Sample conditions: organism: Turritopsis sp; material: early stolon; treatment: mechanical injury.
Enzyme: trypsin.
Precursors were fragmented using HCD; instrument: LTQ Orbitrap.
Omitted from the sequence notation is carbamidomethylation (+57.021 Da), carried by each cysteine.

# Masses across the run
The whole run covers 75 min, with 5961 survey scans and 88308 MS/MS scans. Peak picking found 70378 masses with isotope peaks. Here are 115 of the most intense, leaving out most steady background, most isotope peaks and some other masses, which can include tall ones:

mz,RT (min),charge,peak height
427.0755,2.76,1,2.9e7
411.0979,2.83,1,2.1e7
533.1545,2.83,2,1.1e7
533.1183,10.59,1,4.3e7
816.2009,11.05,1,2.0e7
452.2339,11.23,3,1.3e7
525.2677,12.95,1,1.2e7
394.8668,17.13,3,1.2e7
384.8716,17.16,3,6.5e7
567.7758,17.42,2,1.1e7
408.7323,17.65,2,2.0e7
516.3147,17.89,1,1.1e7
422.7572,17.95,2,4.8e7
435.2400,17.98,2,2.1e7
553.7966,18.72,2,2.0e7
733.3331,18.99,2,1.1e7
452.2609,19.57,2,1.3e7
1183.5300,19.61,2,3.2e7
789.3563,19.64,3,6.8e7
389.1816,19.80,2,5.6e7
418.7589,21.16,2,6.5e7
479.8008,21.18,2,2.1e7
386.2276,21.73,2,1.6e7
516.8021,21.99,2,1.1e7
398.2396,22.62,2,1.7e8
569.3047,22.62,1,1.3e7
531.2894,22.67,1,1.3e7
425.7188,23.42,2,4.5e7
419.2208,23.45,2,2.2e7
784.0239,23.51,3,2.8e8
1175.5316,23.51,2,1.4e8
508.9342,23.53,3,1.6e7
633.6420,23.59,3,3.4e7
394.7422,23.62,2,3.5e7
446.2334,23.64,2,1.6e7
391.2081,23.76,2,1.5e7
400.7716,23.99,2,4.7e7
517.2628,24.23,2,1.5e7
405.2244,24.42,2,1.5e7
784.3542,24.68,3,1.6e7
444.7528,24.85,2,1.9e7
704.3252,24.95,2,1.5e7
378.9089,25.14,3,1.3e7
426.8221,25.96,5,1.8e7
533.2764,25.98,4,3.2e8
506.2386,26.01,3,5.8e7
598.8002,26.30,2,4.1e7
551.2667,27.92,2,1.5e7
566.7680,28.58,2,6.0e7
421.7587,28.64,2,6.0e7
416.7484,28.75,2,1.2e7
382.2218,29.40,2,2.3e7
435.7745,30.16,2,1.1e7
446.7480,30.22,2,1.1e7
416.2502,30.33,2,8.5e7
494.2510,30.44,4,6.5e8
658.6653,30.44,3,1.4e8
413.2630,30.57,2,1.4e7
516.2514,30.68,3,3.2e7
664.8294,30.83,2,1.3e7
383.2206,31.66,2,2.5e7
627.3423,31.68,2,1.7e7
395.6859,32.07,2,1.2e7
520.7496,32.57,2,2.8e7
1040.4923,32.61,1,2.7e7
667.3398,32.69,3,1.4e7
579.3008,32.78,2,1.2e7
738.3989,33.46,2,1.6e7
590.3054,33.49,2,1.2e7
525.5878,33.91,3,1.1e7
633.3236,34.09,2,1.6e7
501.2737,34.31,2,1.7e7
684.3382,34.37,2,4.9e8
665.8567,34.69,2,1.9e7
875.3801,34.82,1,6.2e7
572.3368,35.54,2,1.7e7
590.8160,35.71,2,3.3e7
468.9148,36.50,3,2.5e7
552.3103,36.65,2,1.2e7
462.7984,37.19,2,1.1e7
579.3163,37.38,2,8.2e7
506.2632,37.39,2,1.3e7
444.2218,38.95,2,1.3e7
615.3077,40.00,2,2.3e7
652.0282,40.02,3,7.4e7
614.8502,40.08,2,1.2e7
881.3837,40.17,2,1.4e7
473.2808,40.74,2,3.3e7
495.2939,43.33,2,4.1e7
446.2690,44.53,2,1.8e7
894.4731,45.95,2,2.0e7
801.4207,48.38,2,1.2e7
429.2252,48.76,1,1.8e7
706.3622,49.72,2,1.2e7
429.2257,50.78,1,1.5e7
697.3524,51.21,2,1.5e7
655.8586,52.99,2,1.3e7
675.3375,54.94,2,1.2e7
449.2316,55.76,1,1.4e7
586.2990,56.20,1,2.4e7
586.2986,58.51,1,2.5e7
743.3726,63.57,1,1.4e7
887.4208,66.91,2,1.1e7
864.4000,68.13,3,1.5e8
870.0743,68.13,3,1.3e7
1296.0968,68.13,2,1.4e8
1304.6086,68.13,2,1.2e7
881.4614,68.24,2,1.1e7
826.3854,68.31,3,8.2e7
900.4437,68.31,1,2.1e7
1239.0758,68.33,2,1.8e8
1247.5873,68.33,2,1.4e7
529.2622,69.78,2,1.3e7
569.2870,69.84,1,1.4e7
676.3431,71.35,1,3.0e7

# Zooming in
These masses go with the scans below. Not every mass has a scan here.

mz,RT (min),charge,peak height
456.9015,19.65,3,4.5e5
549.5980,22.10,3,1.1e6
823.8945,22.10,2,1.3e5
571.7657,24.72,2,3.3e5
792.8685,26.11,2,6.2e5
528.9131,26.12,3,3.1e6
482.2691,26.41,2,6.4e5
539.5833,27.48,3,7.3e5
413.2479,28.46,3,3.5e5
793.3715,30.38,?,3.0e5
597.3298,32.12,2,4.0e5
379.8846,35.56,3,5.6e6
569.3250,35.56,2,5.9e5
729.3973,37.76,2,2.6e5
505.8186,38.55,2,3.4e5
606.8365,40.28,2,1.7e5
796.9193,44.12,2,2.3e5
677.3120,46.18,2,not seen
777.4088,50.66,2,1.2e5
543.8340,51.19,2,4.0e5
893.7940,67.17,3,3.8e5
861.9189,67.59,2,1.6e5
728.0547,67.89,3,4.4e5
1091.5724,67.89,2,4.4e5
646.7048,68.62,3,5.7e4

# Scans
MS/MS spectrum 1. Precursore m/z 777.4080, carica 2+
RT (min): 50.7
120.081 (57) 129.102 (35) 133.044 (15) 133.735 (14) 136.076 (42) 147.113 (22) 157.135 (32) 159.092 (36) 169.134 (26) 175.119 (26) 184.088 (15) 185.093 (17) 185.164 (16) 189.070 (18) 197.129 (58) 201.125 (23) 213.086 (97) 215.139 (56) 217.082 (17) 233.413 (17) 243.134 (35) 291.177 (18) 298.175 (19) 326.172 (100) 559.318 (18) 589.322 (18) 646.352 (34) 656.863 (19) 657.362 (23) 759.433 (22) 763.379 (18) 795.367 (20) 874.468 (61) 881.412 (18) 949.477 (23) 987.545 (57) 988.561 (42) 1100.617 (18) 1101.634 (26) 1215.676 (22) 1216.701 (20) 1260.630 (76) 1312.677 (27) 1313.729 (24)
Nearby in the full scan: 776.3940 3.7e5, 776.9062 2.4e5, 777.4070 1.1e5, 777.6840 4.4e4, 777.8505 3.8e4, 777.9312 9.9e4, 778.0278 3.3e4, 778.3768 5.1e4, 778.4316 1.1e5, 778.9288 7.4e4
Assignments: -
Best match: unidentified

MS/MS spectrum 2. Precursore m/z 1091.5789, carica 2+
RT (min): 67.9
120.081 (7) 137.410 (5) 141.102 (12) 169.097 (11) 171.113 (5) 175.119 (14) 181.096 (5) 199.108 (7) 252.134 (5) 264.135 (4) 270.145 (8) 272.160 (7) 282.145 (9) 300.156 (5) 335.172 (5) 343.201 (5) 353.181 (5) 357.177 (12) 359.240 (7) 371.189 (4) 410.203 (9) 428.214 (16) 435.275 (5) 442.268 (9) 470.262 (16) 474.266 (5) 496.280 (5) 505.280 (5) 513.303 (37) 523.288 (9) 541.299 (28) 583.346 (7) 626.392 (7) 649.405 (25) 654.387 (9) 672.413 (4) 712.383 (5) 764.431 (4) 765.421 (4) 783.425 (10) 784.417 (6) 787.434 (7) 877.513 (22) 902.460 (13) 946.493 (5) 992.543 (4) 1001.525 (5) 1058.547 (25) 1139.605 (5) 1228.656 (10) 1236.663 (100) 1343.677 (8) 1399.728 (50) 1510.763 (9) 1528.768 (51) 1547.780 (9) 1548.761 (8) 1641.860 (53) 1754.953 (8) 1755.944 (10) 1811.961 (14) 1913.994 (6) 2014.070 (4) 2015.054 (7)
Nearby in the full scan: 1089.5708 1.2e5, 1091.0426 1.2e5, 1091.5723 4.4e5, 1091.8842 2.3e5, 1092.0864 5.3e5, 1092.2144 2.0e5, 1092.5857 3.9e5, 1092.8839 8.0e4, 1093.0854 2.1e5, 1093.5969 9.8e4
Assignments: 175.119 [y1+ +R], 435.275 [y3+ +IF], 649.405 [y5+ +TI], 764.431 [y6+ +D], 877.513 [y7+ +L], 992.543 [y8+ +D], 1139.605 [y9+ +F], 1236.663 [y10+ +P], 1399.728 [y11+ +Y], 1528.768 [y12+ +E], 1641.860 [y13+ +I], 1754.953 [y14+ +I], 1811.961 [y15+ +G], 2014.070 [y17+ +TT], 169.097 [b2+ +AP], 270.145 [b3+ +T], 371.189 [b4+ +T], 428.214 [b5+ +G], 541.299 [b6+ +I], 654.387 [b7+ +I], 783.425 [b8+ +E], 946.493 [b9+ +Y], 1510.763 [y12-H2O+], 252.134 [b3-H2O+], 353.181 [b4-H2O+], 410.203 [b5-H2O+], 523.288 [b6-H2O+], 765.421 [b8-H2O+], 141.102 [a2+], 343.201 [a4+], 513.303 [a6+], 626.392 [a7+], 171.113 [GI internal], 181.096 [PT-H2O internal], 199.108 [PT internal], 272.160 [TGI internal], 282.145 [PTT-H2O internal], 300.156 [PTT internal], 357.177 [PTTG internal], 470.262 [PTTGI internal], 583.346 [PTTGII internal], 120.081 [Imm-F], 1755.944 [y14+ M+1]
Best match: APTTGIIEYPFDLDTIIFR
Assignment confidence: 0.99

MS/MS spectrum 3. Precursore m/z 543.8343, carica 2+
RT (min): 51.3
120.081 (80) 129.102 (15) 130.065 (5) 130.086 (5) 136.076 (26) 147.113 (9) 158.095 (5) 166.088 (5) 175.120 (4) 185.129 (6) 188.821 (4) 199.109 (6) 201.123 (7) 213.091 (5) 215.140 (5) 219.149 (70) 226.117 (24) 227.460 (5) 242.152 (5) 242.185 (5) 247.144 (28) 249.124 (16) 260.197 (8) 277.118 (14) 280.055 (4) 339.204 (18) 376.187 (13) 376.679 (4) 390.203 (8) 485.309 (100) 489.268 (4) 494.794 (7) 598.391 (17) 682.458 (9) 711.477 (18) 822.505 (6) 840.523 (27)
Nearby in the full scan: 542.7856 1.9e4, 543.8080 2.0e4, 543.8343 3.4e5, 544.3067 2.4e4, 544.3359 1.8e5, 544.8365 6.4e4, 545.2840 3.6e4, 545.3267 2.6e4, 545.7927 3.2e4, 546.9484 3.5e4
Assignments: 147.113 [y1+ +K], 260.197 [y2+ +L], 485.309 [y4+ +PQ], 598.391 [y5+ +I], 711.477 [y6+ +L], 840.523 [y7+ +E], 247.144 [b2+ +VF], 376.187 [b3+ +E], 489.268 [b4+ +L], 129.102 [y1-H2O+], 130.086 [y1-NH3+], 242.185 [y2-H2O+], 822.505 [y7-H2O+], 219.149 [a2+], 226.117 [PQ internal], 242.152 [QL internal], 249.124 [FE-CO internal], 277.118 [FE internal], 339.204 [IPQ internal], 390.203 [FEL internal], 120.081 [Imm-F]
Best match: VFELIPQLK
Assignment confidence: 0.99

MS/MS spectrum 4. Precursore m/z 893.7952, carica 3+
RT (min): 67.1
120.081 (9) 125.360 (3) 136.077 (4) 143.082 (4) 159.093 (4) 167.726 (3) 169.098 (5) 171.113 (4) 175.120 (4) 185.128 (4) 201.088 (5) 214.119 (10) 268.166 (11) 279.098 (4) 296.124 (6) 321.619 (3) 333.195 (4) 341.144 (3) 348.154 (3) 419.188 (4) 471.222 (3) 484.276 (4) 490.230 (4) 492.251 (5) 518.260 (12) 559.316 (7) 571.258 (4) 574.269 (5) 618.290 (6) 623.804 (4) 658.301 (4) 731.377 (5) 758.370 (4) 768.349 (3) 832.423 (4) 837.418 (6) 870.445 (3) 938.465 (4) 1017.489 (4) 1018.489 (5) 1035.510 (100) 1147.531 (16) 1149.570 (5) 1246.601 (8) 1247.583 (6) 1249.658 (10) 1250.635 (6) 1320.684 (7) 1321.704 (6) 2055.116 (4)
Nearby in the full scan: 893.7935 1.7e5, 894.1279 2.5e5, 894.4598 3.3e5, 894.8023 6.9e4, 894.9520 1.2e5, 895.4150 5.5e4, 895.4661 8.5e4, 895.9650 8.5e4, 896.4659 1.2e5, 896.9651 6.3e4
Assignments: -
Best match: unknown

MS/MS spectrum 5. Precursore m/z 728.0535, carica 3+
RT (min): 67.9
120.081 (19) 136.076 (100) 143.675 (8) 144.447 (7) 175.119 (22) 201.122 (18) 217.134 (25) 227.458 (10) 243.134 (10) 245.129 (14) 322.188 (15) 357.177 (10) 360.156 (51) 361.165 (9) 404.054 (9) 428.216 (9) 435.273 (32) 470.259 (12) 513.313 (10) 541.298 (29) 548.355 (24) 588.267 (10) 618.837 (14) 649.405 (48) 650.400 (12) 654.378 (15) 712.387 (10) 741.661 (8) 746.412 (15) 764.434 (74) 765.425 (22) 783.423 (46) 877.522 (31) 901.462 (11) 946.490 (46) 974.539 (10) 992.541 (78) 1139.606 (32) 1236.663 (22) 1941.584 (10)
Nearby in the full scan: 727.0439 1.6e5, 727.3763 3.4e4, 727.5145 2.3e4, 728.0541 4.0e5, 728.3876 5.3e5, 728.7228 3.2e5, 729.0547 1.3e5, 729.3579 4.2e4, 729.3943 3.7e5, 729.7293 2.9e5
The same neutral mass as scan 2, at another charge and at about the same time. The peaks in common include that scan's y1+, y3+, y5+, y6+, y7+, y8+, y9+ and y10+.
Assignments: 175.119 [y1+ +R], 322.188 [y2+ +F], 435.273 [y3+ +I], 548.355 [y4+ +I], 649.405 [y5+ +T], 764.434 [y6+ +D], 877.522 [y7+ +L], 992.541 [y8+ +D], 1139.606 [y9+ +F], 1236.663 [y10+ +P], 618.837 [y10++], 428.216 [b5+], 541.298 [b6+ +I], 654.378 [b7+ +I], 783.423 [b8+ +E], 946.490 [b9+ +Y], 746.412 [y6-H2O+], 974.539 [y8-H2O+], 765.425 [b8-H2O+], 217.134 [PF-CO internal], 243.134 [IE internal], 245.129 [PF internal], 357.177 [PTTG internal], 360.156 [PFD internal], 470.259 [PTTGI internal], 588.267 [PFDLD internal], 120.081 [Imm-F], 136.076 [Imm-Y]
Best match: APTTGIIEYPFDLDTIIFR
Assignment confidence: 0.99

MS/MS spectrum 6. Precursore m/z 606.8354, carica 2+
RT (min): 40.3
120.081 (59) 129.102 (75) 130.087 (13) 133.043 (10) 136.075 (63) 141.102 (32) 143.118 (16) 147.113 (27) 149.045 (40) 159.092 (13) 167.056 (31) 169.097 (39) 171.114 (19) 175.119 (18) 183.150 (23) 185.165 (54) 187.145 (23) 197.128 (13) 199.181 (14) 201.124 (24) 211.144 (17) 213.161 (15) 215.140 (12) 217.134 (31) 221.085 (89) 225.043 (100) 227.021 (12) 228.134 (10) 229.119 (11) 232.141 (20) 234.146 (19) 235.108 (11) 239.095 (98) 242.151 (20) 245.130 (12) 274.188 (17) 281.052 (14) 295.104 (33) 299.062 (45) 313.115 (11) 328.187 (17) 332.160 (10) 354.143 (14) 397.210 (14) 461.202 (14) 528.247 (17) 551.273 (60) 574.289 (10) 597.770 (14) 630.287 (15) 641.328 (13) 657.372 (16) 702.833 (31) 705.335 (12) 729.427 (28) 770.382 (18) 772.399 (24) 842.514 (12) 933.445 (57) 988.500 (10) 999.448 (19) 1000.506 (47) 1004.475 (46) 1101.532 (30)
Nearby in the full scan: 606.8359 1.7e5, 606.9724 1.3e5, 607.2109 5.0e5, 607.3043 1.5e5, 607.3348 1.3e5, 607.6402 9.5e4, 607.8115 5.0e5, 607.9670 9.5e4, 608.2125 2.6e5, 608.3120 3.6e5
Assignments: 175.119 [y1+ +R], 232.141 [y2+ +G], 657.372 [y6+], 772.399 [y7+ +D], 1000.506 [y9+ +DI], 213.161 [b2+ +VI], 328.187 [b3+ +D], 185.165 [a2+]
Best match: VIDIDQSPIGR
Assignment confidence: 0.80

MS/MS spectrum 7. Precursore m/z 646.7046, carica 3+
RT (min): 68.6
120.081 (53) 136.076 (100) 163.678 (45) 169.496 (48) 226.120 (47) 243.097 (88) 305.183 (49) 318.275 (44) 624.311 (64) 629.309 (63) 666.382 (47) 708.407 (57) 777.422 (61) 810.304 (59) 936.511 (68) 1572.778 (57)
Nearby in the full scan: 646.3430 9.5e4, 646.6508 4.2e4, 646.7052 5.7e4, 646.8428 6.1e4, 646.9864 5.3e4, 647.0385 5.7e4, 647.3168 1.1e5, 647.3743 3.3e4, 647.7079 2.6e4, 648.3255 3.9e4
Assignments: 777.422 [y15++]
Best match: GVNLPGVSVNLPALSEKDK as its M+1 isotope
Assignment confidence: 0.30

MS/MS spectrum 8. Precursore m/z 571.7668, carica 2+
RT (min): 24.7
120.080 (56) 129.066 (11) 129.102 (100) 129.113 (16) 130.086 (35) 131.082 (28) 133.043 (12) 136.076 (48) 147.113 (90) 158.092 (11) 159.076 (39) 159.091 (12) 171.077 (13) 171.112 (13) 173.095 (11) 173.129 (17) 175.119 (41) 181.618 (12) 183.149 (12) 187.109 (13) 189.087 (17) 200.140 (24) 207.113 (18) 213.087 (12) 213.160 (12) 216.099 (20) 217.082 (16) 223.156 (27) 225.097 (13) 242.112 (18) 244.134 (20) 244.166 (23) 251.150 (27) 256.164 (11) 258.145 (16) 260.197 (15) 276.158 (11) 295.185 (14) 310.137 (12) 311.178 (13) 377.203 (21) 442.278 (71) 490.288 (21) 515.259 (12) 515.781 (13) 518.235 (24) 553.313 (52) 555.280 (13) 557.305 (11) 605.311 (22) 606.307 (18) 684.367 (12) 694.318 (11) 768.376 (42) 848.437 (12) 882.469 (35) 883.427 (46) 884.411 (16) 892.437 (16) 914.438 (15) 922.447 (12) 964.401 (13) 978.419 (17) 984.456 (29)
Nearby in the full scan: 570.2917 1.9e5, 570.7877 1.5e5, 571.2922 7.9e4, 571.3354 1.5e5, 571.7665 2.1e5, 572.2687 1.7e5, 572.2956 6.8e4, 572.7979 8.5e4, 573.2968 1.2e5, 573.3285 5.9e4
Assignments: 147.113 [y1+ +K], 276.158 [y2+ +E], 377.203 [y3+ +T], 490.288 [y4+ +L], 605.311 [y5+ +D], 768.376 [y6+ +Y], 984.456 [y8+ +TD], 159.076 [b2+ +AS], 129.102 [y1-H2O+], 130.086 [y1-NH3+], 258.145 [y2-H2O+], 242.112 [b3-H2O+], 131.082 [a2+], 136.076 [Imm-Y]
Best match: ASTDYDLTEK
Assignment confidence: 0.99

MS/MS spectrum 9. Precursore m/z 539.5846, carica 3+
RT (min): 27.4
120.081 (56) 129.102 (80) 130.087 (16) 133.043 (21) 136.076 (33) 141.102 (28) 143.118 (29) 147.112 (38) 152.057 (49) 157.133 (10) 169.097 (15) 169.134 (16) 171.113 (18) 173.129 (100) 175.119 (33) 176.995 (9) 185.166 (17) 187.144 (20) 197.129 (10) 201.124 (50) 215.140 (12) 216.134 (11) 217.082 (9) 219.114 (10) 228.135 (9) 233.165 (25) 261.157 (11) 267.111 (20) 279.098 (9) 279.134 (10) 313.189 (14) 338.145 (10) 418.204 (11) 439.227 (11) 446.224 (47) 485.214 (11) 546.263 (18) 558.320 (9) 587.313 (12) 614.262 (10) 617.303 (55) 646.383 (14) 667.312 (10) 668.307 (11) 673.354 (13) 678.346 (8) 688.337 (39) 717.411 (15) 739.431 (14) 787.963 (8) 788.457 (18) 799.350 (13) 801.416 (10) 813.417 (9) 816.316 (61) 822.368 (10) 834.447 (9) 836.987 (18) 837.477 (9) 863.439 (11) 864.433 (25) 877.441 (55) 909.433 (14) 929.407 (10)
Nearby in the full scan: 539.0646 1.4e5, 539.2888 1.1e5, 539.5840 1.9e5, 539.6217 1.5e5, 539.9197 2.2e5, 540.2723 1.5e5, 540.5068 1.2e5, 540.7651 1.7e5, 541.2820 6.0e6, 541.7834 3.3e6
Assignments: 175.119 [y1+ +R], 418.204 [y3+ +QD], 546.263 [y4+ +Q], 617.303 [y5+ +A], 267.111 [b2+ +HE], 338.145 [b3+ +A], 485.214 [b4+ +F], 120.081 [Imm-F]
Best match: HEAFQADISAQQDR as its M+1 isotope
Assignment confidence: 0.60
Also possible: HEAFQ[+0.9840]ADISAQQDR (0.30)

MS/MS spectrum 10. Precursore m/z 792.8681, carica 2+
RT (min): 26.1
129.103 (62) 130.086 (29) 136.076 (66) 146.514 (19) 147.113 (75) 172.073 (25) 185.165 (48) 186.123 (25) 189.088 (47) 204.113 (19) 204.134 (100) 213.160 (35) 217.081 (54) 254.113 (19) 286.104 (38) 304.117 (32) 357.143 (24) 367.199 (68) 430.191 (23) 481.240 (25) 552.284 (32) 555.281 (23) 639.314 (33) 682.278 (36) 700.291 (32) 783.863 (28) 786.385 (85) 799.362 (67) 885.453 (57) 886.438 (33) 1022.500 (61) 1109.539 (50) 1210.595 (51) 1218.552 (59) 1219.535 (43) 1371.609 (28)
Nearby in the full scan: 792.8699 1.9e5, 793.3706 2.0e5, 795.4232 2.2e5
Assignments: 147.113 [y1+ +K], 204.134 [y2+ +G], 367.199 [y3+ +Y], 481.240 [y4+ +N], 552.284 [y5+ +A], 639.314 [y6+ +S], 786.385 [y7+ +F], 885.453 [y8+ +V], 1022.500 [y9+ +H], 1109.539 [y10+ +S], 555.281 [y10++], 1210.595 [y11+ +T], 217.081 [b2+ +SE], 304.117 [b3+ +S], 700.291 [b7+], 799.362 [b8+ +V], 1218.552 [b12+], 129.103 [y1-H2O+], 130.086 [y1-NH3+], 186.123 [y2-H2O+], 286.104 [b3-H2O+], 357.143 [b4-H2O+], 682.278 [b7-H2O+], 189.088 [a2+], 783.863 [parent-H2O++], 136.076 [Imm-Y]
Best match: SESATSHVFSANYGK
Assignment confidence: 0.99

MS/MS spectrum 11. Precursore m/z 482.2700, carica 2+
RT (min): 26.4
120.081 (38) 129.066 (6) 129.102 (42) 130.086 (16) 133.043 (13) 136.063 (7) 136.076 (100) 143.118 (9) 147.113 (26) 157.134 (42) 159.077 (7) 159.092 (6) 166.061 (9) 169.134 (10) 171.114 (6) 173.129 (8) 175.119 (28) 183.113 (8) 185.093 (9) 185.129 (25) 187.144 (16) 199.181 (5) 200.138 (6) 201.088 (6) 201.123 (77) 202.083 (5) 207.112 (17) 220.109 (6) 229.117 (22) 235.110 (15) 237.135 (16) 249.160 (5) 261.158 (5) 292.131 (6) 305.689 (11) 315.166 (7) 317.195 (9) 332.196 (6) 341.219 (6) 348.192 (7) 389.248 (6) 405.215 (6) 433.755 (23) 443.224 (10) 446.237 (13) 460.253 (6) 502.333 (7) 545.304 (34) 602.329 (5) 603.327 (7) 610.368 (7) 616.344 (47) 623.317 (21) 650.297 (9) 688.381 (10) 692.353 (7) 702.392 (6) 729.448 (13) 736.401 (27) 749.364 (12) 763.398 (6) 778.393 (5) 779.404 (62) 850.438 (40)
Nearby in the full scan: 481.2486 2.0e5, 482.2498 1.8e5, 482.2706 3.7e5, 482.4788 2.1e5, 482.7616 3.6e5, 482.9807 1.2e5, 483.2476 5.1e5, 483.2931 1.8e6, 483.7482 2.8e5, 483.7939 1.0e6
Assignments: 175.119 [y1+ +R], 317.195 [y3+ +AA], 446.237 [y4+ +E], 545.304 [y5+ +V], 616.344 [y6+ +A], 779.404 [y7+ +Y], 850.438 [y8+ +A], 185.129 [b2+ +IA], 348.192 [b3+ +Y], 157.134 [a2+], 405.215 [AYAV internal], 136.076 [Imm-Y]
Best match: IAYAVEAAR
Assignment confidence: 0.99

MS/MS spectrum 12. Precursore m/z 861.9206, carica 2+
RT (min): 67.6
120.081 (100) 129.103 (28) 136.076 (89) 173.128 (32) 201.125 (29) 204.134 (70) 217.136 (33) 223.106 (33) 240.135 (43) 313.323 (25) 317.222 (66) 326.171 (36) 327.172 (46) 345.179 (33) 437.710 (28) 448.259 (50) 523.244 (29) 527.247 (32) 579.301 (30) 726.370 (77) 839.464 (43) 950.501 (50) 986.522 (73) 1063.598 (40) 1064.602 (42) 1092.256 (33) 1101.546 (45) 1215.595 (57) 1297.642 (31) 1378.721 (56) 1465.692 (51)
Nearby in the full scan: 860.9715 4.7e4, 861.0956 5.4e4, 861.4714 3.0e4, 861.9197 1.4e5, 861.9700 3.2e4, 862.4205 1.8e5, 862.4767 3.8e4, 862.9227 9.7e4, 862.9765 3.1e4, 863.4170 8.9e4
Assignments: 204.134 [y2+ +GK], 317.222 [y3+ +L], 448.259 [y4+ +M], 579.301 [y5+ +M], 726.370 [y6+ +F], 839.464 [y7+ +L], 986.522 [y8+ +F], 1101.546 [y9+ +D], 1215.595 [y10+ +N], 1465.692 [y12+ +SY], 345.179 [b4+], 129.103 [y1-H2O+], 240.135 [b3-H2O+], 327.172 [b4-H2O+], 173.128 [SI-CO internal], 201.125 [SI internal], 523.244 [LFMM internal], 120.081 [Imm-F], 136.076 [Imm-Y]
Best match: GSISYNDFLFMMLGK
Assignment confidence: 0.99

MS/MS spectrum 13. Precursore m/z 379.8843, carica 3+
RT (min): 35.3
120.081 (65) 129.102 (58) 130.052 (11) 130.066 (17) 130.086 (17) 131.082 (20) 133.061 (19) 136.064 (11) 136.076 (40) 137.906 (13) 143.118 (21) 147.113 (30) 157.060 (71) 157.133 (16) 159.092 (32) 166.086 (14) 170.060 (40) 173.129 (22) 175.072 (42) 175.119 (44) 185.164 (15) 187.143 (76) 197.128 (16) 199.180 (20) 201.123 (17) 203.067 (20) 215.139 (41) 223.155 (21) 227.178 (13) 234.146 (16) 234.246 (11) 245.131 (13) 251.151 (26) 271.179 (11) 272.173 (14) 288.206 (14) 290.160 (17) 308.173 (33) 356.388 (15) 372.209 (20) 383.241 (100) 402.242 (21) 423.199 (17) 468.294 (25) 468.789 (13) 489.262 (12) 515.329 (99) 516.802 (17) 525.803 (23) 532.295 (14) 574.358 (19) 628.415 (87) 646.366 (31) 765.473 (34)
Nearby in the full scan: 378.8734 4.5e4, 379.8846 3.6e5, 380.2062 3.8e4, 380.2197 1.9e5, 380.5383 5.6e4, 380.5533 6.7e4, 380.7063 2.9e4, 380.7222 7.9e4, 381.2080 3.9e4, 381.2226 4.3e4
Assignments: 175.119 [y1+ +R], 288.206 [y2+ +L], 402.242 [y3+ +N], 515.329 [y4+ +I], 628.415 [y5+ +I], 765.473 [y6+ +H], 383.241 [y6++], 468.294 [y8++ +GI], 525.803 [y9++ +D], 203.067 [b2+ +SD], 271.179 [y2-NH3+], 516.802 [y9-H2O++], 175.072 [a2+], 308.173 [GIH internal], 423.199 [DGIH internal]
Best match: SDGIHIINLR
Assignment confidence: 0.99

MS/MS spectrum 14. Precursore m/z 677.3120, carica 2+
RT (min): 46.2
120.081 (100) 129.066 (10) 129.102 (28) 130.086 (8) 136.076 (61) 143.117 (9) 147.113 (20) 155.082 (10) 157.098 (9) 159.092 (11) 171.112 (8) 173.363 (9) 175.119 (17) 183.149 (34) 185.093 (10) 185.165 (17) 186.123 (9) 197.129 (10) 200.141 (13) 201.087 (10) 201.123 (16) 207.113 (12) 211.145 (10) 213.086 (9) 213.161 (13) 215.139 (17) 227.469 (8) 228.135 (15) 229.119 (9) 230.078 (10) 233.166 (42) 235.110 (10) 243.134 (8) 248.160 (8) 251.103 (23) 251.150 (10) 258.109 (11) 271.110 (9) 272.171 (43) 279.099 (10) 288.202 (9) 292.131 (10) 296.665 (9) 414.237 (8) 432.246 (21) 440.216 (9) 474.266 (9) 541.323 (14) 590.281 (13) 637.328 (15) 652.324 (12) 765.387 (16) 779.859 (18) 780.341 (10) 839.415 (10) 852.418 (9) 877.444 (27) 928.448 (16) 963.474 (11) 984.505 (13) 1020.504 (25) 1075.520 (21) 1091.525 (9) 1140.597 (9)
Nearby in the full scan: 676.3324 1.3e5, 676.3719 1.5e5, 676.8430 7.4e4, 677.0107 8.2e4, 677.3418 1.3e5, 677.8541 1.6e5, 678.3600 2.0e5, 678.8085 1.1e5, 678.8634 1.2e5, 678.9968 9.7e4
Assignments: 175.119 [y1+ +R], 288.202 [y2+ +I], 474.266 [y4+ +GE], 637.328 [y5+ +Y], 765.387 [y6+ +Q], 928.448 [y7+ +Y], 1075.520 [y8+ +F], 279.099 [b2+ +DY], 251.103 [a2+], 120.081 [Imm-F], 136.076 [Imm-Y]
Best match: DYFYQYGEIR
Assignment confidence: 0.99

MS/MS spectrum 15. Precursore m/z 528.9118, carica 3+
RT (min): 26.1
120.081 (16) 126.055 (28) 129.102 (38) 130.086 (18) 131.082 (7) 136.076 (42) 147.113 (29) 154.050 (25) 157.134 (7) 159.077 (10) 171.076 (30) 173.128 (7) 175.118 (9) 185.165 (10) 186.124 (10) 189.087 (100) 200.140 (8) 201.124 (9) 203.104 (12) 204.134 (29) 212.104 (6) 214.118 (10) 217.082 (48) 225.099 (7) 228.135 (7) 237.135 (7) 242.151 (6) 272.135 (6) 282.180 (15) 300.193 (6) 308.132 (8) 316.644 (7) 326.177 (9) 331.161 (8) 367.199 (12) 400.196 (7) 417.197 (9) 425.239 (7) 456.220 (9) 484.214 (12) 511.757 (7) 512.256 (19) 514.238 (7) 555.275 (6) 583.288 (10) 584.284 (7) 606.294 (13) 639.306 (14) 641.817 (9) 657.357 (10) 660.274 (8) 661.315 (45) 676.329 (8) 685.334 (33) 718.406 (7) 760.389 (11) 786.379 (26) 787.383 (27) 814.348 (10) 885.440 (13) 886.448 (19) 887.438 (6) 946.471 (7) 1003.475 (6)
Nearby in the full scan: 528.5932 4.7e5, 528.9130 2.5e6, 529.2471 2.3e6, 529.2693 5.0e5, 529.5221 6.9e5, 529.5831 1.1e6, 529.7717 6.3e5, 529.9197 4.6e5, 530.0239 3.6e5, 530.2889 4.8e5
Same neutral mass as scan 10, at another charge and at about the same time. Shared peaks include that scan's b2+, y1+, y2+, y3+, y6+, y7+, y8+ and y10++.
Assignments: 147.113 [y1+ +K], 204.134 [y2+ +G], 367.199 [y3+ +Y], 639.306 [y6+ +SAN], 786.379 [y7+ +F], 885.440 [y8+ +V], 511.757 [y9++ +H], 555.275 [y10++ +S], 217.082 [b2+ +SE], 129.102 [y1-H2O+], 130.086 [y1-NH3+], 186.124 [y2-H2O+], 189.087 [a2+], 120.081 [Imm-F], 136.076 [Imm-Y], 787.383 [y7+ M+1]
Best match: SESATSHVFSANYGK
Assignment confidence: 0.99

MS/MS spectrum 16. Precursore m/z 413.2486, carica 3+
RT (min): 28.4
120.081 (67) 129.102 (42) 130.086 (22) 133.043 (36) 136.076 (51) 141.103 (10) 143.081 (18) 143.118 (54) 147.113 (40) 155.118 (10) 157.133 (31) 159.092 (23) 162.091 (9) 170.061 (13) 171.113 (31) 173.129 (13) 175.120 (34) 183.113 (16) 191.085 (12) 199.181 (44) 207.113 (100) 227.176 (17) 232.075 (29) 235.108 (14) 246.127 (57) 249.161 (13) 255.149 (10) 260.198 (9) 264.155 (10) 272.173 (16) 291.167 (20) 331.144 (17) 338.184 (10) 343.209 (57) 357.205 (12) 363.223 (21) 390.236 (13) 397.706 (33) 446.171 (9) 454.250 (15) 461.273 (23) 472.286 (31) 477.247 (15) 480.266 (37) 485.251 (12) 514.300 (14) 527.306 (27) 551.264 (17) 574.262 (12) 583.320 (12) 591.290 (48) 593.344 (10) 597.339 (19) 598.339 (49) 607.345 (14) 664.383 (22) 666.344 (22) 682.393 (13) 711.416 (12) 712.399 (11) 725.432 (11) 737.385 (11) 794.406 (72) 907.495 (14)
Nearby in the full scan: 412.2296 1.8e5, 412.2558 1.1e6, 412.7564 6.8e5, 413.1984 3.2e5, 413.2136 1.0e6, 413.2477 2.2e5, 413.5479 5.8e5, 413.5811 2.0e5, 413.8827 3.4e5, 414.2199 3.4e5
Assignments: 147.113 [y1+ +K], 390.236 [y4+ +SGV], 461.273 [y5+ +A], 527.306 [y11++], 480.266 [b5+], 593.344 [b6+ +L], 664.383 [b7+ +A], 129.102 [y1-H2O+], 130.086 [y1-NH3+], 157.133 [a2+]
Best match: AITHGLAIASGVK
Assignment confidence: 0.90
Probable co-eluting peptide: VACIGAWHPAR (3+, m/z 413.21): 171.113 [b2+], 175.120 [y1+], 331.144 [b3+], 343.209 [y3+], 737.385 [y6+], 794.406 [y7+], 907.495 [y8+]

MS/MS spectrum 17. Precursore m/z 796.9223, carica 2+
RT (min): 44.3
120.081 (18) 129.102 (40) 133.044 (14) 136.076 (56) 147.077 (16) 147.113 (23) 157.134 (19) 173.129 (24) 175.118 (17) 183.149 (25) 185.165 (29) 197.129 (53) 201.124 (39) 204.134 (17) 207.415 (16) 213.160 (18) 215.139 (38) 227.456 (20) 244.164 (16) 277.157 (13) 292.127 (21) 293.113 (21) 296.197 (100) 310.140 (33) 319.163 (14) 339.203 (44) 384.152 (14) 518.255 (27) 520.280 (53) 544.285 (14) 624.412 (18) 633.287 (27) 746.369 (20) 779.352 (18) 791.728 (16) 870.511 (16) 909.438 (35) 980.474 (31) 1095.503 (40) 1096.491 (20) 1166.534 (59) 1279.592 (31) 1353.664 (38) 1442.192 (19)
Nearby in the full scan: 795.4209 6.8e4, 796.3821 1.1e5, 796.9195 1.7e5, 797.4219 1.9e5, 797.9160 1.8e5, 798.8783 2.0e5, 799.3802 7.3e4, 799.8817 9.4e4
Assignments: 147.113 [y1+ +K], 518.255 [y4+ +QNE], 633.287 [y5+ +D], 746.369 [y6+ +L], 909.438 [y7+ +Y], 980.474 [y8+ +A], 1095.503 [y9+ +D], 1166.534 [y10+ +A], 215.139 [b2+ +LT], 129.102 [y1-H2O+], 197.129 [b2-H2O+], 296.197 [b3-H2O+], 173.129 [TV-CO internal], 185.165 [VI-CO internal], 201.124 [TV internal], 213.160 [VI internal], 277.157 [YL internal], 136.076 [Imm-Y]
Best match: LTVIADAYLDQNEK
Assignment confidence: 0.99

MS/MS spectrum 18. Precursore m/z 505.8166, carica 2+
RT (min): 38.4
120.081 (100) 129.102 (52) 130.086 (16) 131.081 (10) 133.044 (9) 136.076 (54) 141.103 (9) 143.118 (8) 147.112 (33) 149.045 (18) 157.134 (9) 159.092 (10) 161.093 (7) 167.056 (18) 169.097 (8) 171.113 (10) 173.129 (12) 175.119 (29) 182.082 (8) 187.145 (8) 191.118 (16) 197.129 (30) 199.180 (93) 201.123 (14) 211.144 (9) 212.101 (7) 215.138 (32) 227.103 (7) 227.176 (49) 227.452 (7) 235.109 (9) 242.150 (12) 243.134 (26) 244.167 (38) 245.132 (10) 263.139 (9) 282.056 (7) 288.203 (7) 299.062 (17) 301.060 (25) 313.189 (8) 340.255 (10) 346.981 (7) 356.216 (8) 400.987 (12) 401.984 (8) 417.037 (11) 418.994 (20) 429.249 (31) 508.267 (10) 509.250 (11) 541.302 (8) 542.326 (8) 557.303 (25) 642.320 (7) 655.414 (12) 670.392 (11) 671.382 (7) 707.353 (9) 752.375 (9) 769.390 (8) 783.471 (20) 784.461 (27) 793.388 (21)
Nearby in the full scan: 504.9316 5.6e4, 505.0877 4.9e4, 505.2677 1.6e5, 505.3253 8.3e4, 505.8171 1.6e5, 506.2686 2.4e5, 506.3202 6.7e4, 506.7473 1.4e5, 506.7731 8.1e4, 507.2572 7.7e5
Assignments: 147.112 [y1+ +K], 244.167 [y2+ +P], 542.326 [y5+ +AQV], 655.414 [y6+ +I], 784.461 [y7+ +E], 227.176 [b2+ +LL], 356.216 [b3+ +E], 129.102 [y1-H2O+], 130.086 [y1-NH3+], 199.180 [a2+], 313.189 [IAQ internal]
Best match: LLEIAQVPK
Assignment confidence: 0.75

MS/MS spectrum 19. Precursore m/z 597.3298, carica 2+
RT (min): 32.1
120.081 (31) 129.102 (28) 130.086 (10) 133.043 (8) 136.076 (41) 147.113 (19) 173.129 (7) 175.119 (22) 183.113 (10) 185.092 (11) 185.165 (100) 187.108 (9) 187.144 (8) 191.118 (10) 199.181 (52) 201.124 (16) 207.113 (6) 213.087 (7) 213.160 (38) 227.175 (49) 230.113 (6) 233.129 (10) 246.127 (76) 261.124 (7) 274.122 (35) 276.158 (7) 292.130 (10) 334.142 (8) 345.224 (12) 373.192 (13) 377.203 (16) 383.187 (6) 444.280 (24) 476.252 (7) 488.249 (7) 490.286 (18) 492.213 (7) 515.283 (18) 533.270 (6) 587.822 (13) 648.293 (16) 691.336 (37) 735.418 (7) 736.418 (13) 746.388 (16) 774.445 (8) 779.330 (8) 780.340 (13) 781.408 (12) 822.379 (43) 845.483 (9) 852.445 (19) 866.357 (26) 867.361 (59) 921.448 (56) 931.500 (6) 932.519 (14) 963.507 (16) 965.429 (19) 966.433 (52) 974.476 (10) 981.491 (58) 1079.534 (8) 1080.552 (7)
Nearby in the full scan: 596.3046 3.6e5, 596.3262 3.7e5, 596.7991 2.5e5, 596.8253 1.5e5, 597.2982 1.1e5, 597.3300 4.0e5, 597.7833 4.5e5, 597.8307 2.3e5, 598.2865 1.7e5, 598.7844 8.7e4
Assignments: 147.113 [y1+ +K], 276.158 [y2+ +E], 377.203 [y3+ +T], 490.286 [y4+ +I], 781.408 [y6+ +YQ], 852.445 [y7+ +A], 981.491 [y8+ +E], 1080.552 [y9+ +V], 213.160 [b2+ +LV], 129.102 [y1-H2O+], 130.086 [y1-NH3+], 185.165 [a2+], 476.252 [AYQI internal], 136.076 [Imm-Y]
Best match: LVEAYQITEK
Assignment confidence: 0.99

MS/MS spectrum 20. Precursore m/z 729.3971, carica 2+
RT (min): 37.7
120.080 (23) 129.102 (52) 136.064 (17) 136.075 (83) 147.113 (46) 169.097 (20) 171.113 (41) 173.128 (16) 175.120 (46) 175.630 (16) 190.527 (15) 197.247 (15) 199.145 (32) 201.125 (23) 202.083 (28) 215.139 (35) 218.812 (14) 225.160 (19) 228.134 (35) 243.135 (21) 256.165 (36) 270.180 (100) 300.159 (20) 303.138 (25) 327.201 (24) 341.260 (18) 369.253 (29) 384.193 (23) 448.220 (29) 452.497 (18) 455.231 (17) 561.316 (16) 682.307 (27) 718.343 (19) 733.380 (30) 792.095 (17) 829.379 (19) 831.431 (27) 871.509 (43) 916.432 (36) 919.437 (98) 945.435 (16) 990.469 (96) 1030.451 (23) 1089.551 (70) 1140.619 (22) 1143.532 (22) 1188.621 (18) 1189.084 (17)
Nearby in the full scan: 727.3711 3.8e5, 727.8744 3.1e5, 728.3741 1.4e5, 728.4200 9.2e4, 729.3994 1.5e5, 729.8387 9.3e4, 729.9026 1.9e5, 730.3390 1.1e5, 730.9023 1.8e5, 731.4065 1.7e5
Assignments: 147.113 [y1+ +K], 561.316 [y5+], 733.380 [y7+ +GD], 919.437 [y9+ +GE], 990.469 [y10+ +A], 1089.551 [y11+ +V], 1188.621 [y12+ +V], 171.113 [b2+ +IG], 270.180 [b3+ +V], 369.253 [b4+ +V], 129.102 [y1-H2O+], 228.134 [VAG internal], 256.165 [GVV internal], 327.201 [VVAG internal]
Best match: IGVVVAGEGDAETLK
Assignment confidence: 0.99

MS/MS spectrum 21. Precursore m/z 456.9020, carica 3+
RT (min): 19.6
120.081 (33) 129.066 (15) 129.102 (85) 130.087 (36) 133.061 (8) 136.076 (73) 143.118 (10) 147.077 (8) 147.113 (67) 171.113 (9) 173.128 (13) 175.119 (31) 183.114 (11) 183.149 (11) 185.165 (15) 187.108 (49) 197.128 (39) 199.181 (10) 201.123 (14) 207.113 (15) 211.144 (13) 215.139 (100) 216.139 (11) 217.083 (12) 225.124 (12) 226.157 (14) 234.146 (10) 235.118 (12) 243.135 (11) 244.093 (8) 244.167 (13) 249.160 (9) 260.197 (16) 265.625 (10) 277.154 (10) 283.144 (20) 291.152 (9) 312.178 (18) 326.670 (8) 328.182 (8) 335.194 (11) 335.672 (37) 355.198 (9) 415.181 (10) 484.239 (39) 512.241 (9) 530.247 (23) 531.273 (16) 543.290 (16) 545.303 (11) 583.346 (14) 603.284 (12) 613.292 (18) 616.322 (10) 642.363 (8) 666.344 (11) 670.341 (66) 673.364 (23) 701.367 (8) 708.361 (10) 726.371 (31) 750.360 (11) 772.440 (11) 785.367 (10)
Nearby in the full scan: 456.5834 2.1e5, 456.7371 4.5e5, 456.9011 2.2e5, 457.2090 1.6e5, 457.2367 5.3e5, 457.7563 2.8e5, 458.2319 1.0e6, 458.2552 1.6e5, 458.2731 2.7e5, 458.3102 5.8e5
Assignments: 147.113 [y1+ +K], 234.146 [y2+ +S], 335.194 [y3+ +T], 613.292 [y5+ +YD], 726.371 [y6+ +L], 616.322 [y11++], 235.118 [b2+ +HP], 530.247 [b5+ +GTH], 265.625 [b5++], 129.102 [y1-H2O+], 130.087 [y1-NH3+], 708.361 [y6-H2O+], 512.241 [b5-H2O+], 136.076 [Imm-Y]
Best match: HPGTHILYDTSK
Assignment confidence: 0.99

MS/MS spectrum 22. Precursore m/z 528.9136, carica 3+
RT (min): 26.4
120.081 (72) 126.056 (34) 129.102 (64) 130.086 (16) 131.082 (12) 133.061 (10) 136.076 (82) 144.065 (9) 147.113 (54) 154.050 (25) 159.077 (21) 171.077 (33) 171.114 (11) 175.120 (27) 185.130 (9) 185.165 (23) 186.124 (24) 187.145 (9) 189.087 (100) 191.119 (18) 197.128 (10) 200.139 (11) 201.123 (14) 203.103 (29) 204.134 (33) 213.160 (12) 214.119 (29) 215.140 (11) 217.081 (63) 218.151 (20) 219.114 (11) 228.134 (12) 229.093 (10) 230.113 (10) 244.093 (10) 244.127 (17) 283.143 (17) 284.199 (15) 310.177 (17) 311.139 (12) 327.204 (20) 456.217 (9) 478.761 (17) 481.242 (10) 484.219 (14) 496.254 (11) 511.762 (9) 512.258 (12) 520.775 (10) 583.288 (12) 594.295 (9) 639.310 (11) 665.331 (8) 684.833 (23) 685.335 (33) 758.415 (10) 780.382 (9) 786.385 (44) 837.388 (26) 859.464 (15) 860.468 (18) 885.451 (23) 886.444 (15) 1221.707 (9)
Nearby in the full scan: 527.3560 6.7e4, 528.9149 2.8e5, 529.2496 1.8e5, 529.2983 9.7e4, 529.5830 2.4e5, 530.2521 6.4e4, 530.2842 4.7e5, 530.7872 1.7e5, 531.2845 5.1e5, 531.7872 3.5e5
Same neutral mass as scan 10, at another charge and at about the same time. Shared peaks include that scan's b2+, y1+, y2+, y4+, y6+, y7+ and y8+.
Assignments: 147.113 [y1+ +K], 204.134 [y2+ +G], 481.242 [y4+ +NY], 639.310 [y6+ +SA], 786.385 [y7+ +F], 885.451 [y8+ +V], 511.762 [y9++ +H], 684.833 [y13++], 217.081 [b2+ +SE], 129.102 [y1-H2O+], 130.086 [y1-NH3+], 186.124 [y2-H2O+], 189.087 [a2+], 120.081 [Imm-F], 136.076 [Imm-Y], 685.335 [y13++ M+1]
Best match: SESATSHVFSANYGK
Assignment confidence: 0.99

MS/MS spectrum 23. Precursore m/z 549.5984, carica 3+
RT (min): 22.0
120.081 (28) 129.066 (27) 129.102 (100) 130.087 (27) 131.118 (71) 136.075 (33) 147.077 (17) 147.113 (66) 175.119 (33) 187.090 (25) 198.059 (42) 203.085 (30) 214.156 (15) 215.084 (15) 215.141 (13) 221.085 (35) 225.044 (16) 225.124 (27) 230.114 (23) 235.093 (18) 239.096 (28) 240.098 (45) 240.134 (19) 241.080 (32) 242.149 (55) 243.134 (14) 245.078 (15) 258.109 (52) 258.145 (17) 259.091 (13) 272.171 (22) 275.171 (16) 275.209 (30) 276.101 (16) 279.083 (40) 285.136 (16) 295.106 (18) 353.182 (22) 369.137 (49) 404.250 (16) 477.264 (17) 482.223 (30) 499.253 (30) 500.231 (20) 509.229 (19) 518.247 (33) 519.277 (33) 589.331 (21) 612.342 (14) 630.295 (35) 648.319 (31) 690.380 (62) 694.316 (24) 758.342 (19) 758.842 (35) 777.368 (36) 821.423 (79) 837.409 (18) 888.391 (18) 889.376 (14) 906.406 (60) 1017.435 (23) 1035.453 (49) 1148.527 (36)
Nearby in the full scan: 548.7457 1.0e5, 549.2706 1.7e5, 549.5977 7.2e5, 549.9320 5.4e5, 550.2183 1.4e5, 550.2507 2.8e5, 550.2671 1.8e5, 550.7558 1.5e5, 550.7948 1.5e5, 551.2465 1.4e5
Assignments: 147.113 [y1+ +K], 275.209 [y2+ +K], 404.250 [y3+ +E], 519.277 [y4+ +D], 648.319 [y5+ +E], 777.368 [y6+ +E], 906.406 [y7+ +E], 1035.453 [y8+ +E], 1148.527 [y9+ +L], 242.149 [b2+ +LQ], 499.253 [b4+ +EQ], 612.342 [b5+ +L], 129.102 [y1-H2O+], 130.087 [y1-NH3+], 888.391 [y7-H2O+], 889.376 [y7-NH3+], 1017.435 [y8-H2O+], 509.229 [y8-H2O++], 630.295 [y10-NH3++], 694.316 [y11-H2O++], 758.342 [y12-H2O++], 758.842 [y12-NH3++], 225.124 [b2-NH3+], 353.182 [b3-H2O+], 482.223 [b4-NH3+], 214.156 [a2+], 500.231 [EQLE internal]
Best match: LQEQLEEEEDEKK
Assignment confidence: 0.99

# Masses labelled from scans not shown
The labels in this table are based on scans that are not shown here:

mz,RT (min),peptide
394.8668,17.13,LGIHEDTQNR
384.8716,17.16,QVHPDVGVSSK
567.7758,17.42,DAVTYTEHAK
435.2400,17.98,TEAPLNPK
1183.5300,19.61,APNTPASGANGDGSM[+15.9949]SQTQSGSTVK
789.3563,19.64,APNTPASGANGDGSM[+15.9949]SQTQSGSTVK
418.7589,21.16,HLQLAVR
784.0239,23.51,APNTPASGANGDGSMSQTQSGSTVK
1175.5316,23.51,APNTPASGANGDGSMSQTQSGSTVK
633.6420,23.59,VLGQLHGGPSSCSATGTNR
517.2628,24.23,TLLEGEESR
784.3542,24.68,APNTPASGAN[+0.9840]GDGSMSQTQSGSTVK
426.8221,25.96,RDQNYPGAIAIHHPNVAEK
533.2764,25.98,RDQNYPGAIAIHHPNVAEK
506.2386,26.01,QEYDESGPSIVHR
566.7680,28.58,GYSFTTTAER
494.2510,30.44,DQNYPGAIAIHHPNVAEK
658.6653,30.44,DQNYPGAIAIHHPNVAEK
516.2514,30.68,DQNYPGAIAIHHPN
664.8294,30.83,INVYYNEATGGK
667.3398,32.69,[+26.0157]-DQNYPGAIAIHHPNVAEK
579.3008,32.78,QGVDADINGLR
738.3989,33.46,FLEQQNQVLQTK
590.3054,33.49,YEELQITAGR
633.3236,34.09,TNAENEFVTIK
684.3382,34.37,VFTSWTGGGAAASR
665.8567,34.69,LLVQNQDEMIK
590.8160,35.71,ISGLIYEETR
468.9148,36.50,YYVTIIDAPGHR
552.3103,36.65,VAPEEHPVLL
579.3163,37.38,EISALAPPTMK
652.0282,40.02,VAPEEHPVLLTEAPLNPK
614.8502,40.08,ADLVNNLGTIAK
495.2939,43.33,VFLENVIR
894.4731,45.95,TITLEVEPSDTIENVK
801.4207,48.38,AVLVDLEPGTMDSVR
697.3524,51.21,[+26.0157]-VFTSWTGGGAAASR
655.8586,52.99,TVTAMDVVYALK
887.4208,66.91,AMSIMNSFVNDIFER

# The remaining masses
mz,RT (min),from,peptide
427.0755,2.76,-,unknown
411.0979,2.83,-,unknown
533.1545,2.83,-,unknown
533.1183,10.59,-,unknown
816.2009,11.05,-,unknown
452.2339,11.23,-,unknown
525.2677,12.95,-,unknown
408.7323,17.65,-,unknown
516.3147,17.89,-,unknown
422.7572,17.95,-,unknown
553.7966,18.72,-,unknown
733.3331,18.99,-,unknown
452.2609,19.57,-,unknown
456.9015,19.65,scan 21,HPGTHILYDTSK
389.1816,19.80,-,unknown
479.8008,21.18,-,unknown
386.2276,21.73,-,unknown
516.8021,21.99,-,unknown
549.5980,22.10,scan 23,LQEQLEEEEDEKK
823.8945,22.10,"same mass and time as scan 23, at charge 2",LQEQLEEEEDEKK
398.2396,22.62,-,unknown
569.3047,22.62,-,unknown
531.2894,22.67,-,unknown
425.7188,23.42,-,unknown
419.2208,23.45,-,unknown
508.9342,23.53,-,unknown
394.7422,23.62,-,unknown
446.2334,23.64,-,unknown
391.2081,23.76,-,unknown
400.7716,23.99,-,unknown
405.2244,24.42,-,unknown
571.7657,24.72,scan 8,ASTDYDLTEK
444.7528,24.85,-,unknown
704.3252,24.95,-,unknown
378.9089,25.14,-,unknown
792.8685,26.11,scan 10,SESATSHVFSANYGK
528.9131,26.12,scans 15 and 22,SESATSHVFSANYGK
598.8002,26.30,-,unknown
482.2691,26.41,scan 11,IAYAVEAAR
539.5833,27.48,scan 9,HEAFQADISAQQDR as its M+1 isotope (uncertain)
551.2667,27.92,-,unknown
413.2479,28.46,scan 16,AITHGLAIASGVK
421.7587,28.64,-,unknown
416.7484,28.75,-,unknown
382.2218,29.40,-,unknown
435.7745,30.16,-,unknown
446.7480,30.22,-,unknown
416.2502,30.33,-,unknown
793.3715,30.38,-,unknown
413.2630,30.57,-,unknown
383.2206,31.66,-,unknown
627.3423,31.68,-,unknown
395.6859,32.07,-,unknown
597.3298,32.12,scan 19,LVEAYQITEK
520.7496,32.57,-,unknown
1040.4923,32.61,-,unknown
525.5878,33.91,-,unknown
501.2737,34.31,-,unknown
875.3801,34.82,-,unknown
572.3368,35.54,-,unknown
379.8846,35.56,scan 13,SDGIHIINLR
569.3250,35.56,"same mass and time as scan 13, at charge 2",SDGIHIINLR
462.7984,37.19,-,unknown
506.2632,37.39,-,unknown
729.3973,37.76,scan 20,IGVVVAGEGDAETLK
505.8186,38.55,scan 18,LLEIAQVPK (uncertain)
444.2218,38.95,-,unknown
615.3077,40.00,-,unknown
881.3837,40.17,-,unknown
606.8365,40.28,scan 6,VIDIDQSPIGR (uncertain)
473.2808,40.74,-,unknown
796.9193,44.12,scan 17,LTVIADAYLDQNEK
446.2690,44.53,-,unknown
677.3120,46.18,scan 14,DYFYQYGEIR
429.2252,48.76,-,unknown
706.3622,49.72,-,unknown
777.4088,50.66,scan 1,unknown
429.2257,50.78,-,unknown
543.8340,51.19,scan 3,VFELIPQLK
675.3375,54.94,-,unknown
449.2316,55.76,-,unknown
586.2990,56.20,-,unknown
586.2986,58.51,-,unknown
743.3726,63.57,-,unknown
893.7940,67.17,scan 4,unknown
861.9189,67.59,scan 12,GSISYNDFLFMMLGK
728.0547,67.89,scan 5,APTTGIIEYPFDLDTIIFR
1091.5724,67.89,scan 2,APTTGIIEYPFDLDTIIFR
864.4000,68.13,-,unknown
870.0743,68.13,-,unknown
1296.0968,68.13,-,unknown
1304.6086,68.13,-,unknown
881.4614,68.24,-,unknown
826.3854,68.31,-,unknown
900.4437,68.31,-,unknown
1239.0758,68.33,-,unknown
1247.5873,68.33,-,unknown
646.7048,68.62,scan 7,GVNLPGVSVNLPALSEKDK as its M+1 isotope (only a guess)
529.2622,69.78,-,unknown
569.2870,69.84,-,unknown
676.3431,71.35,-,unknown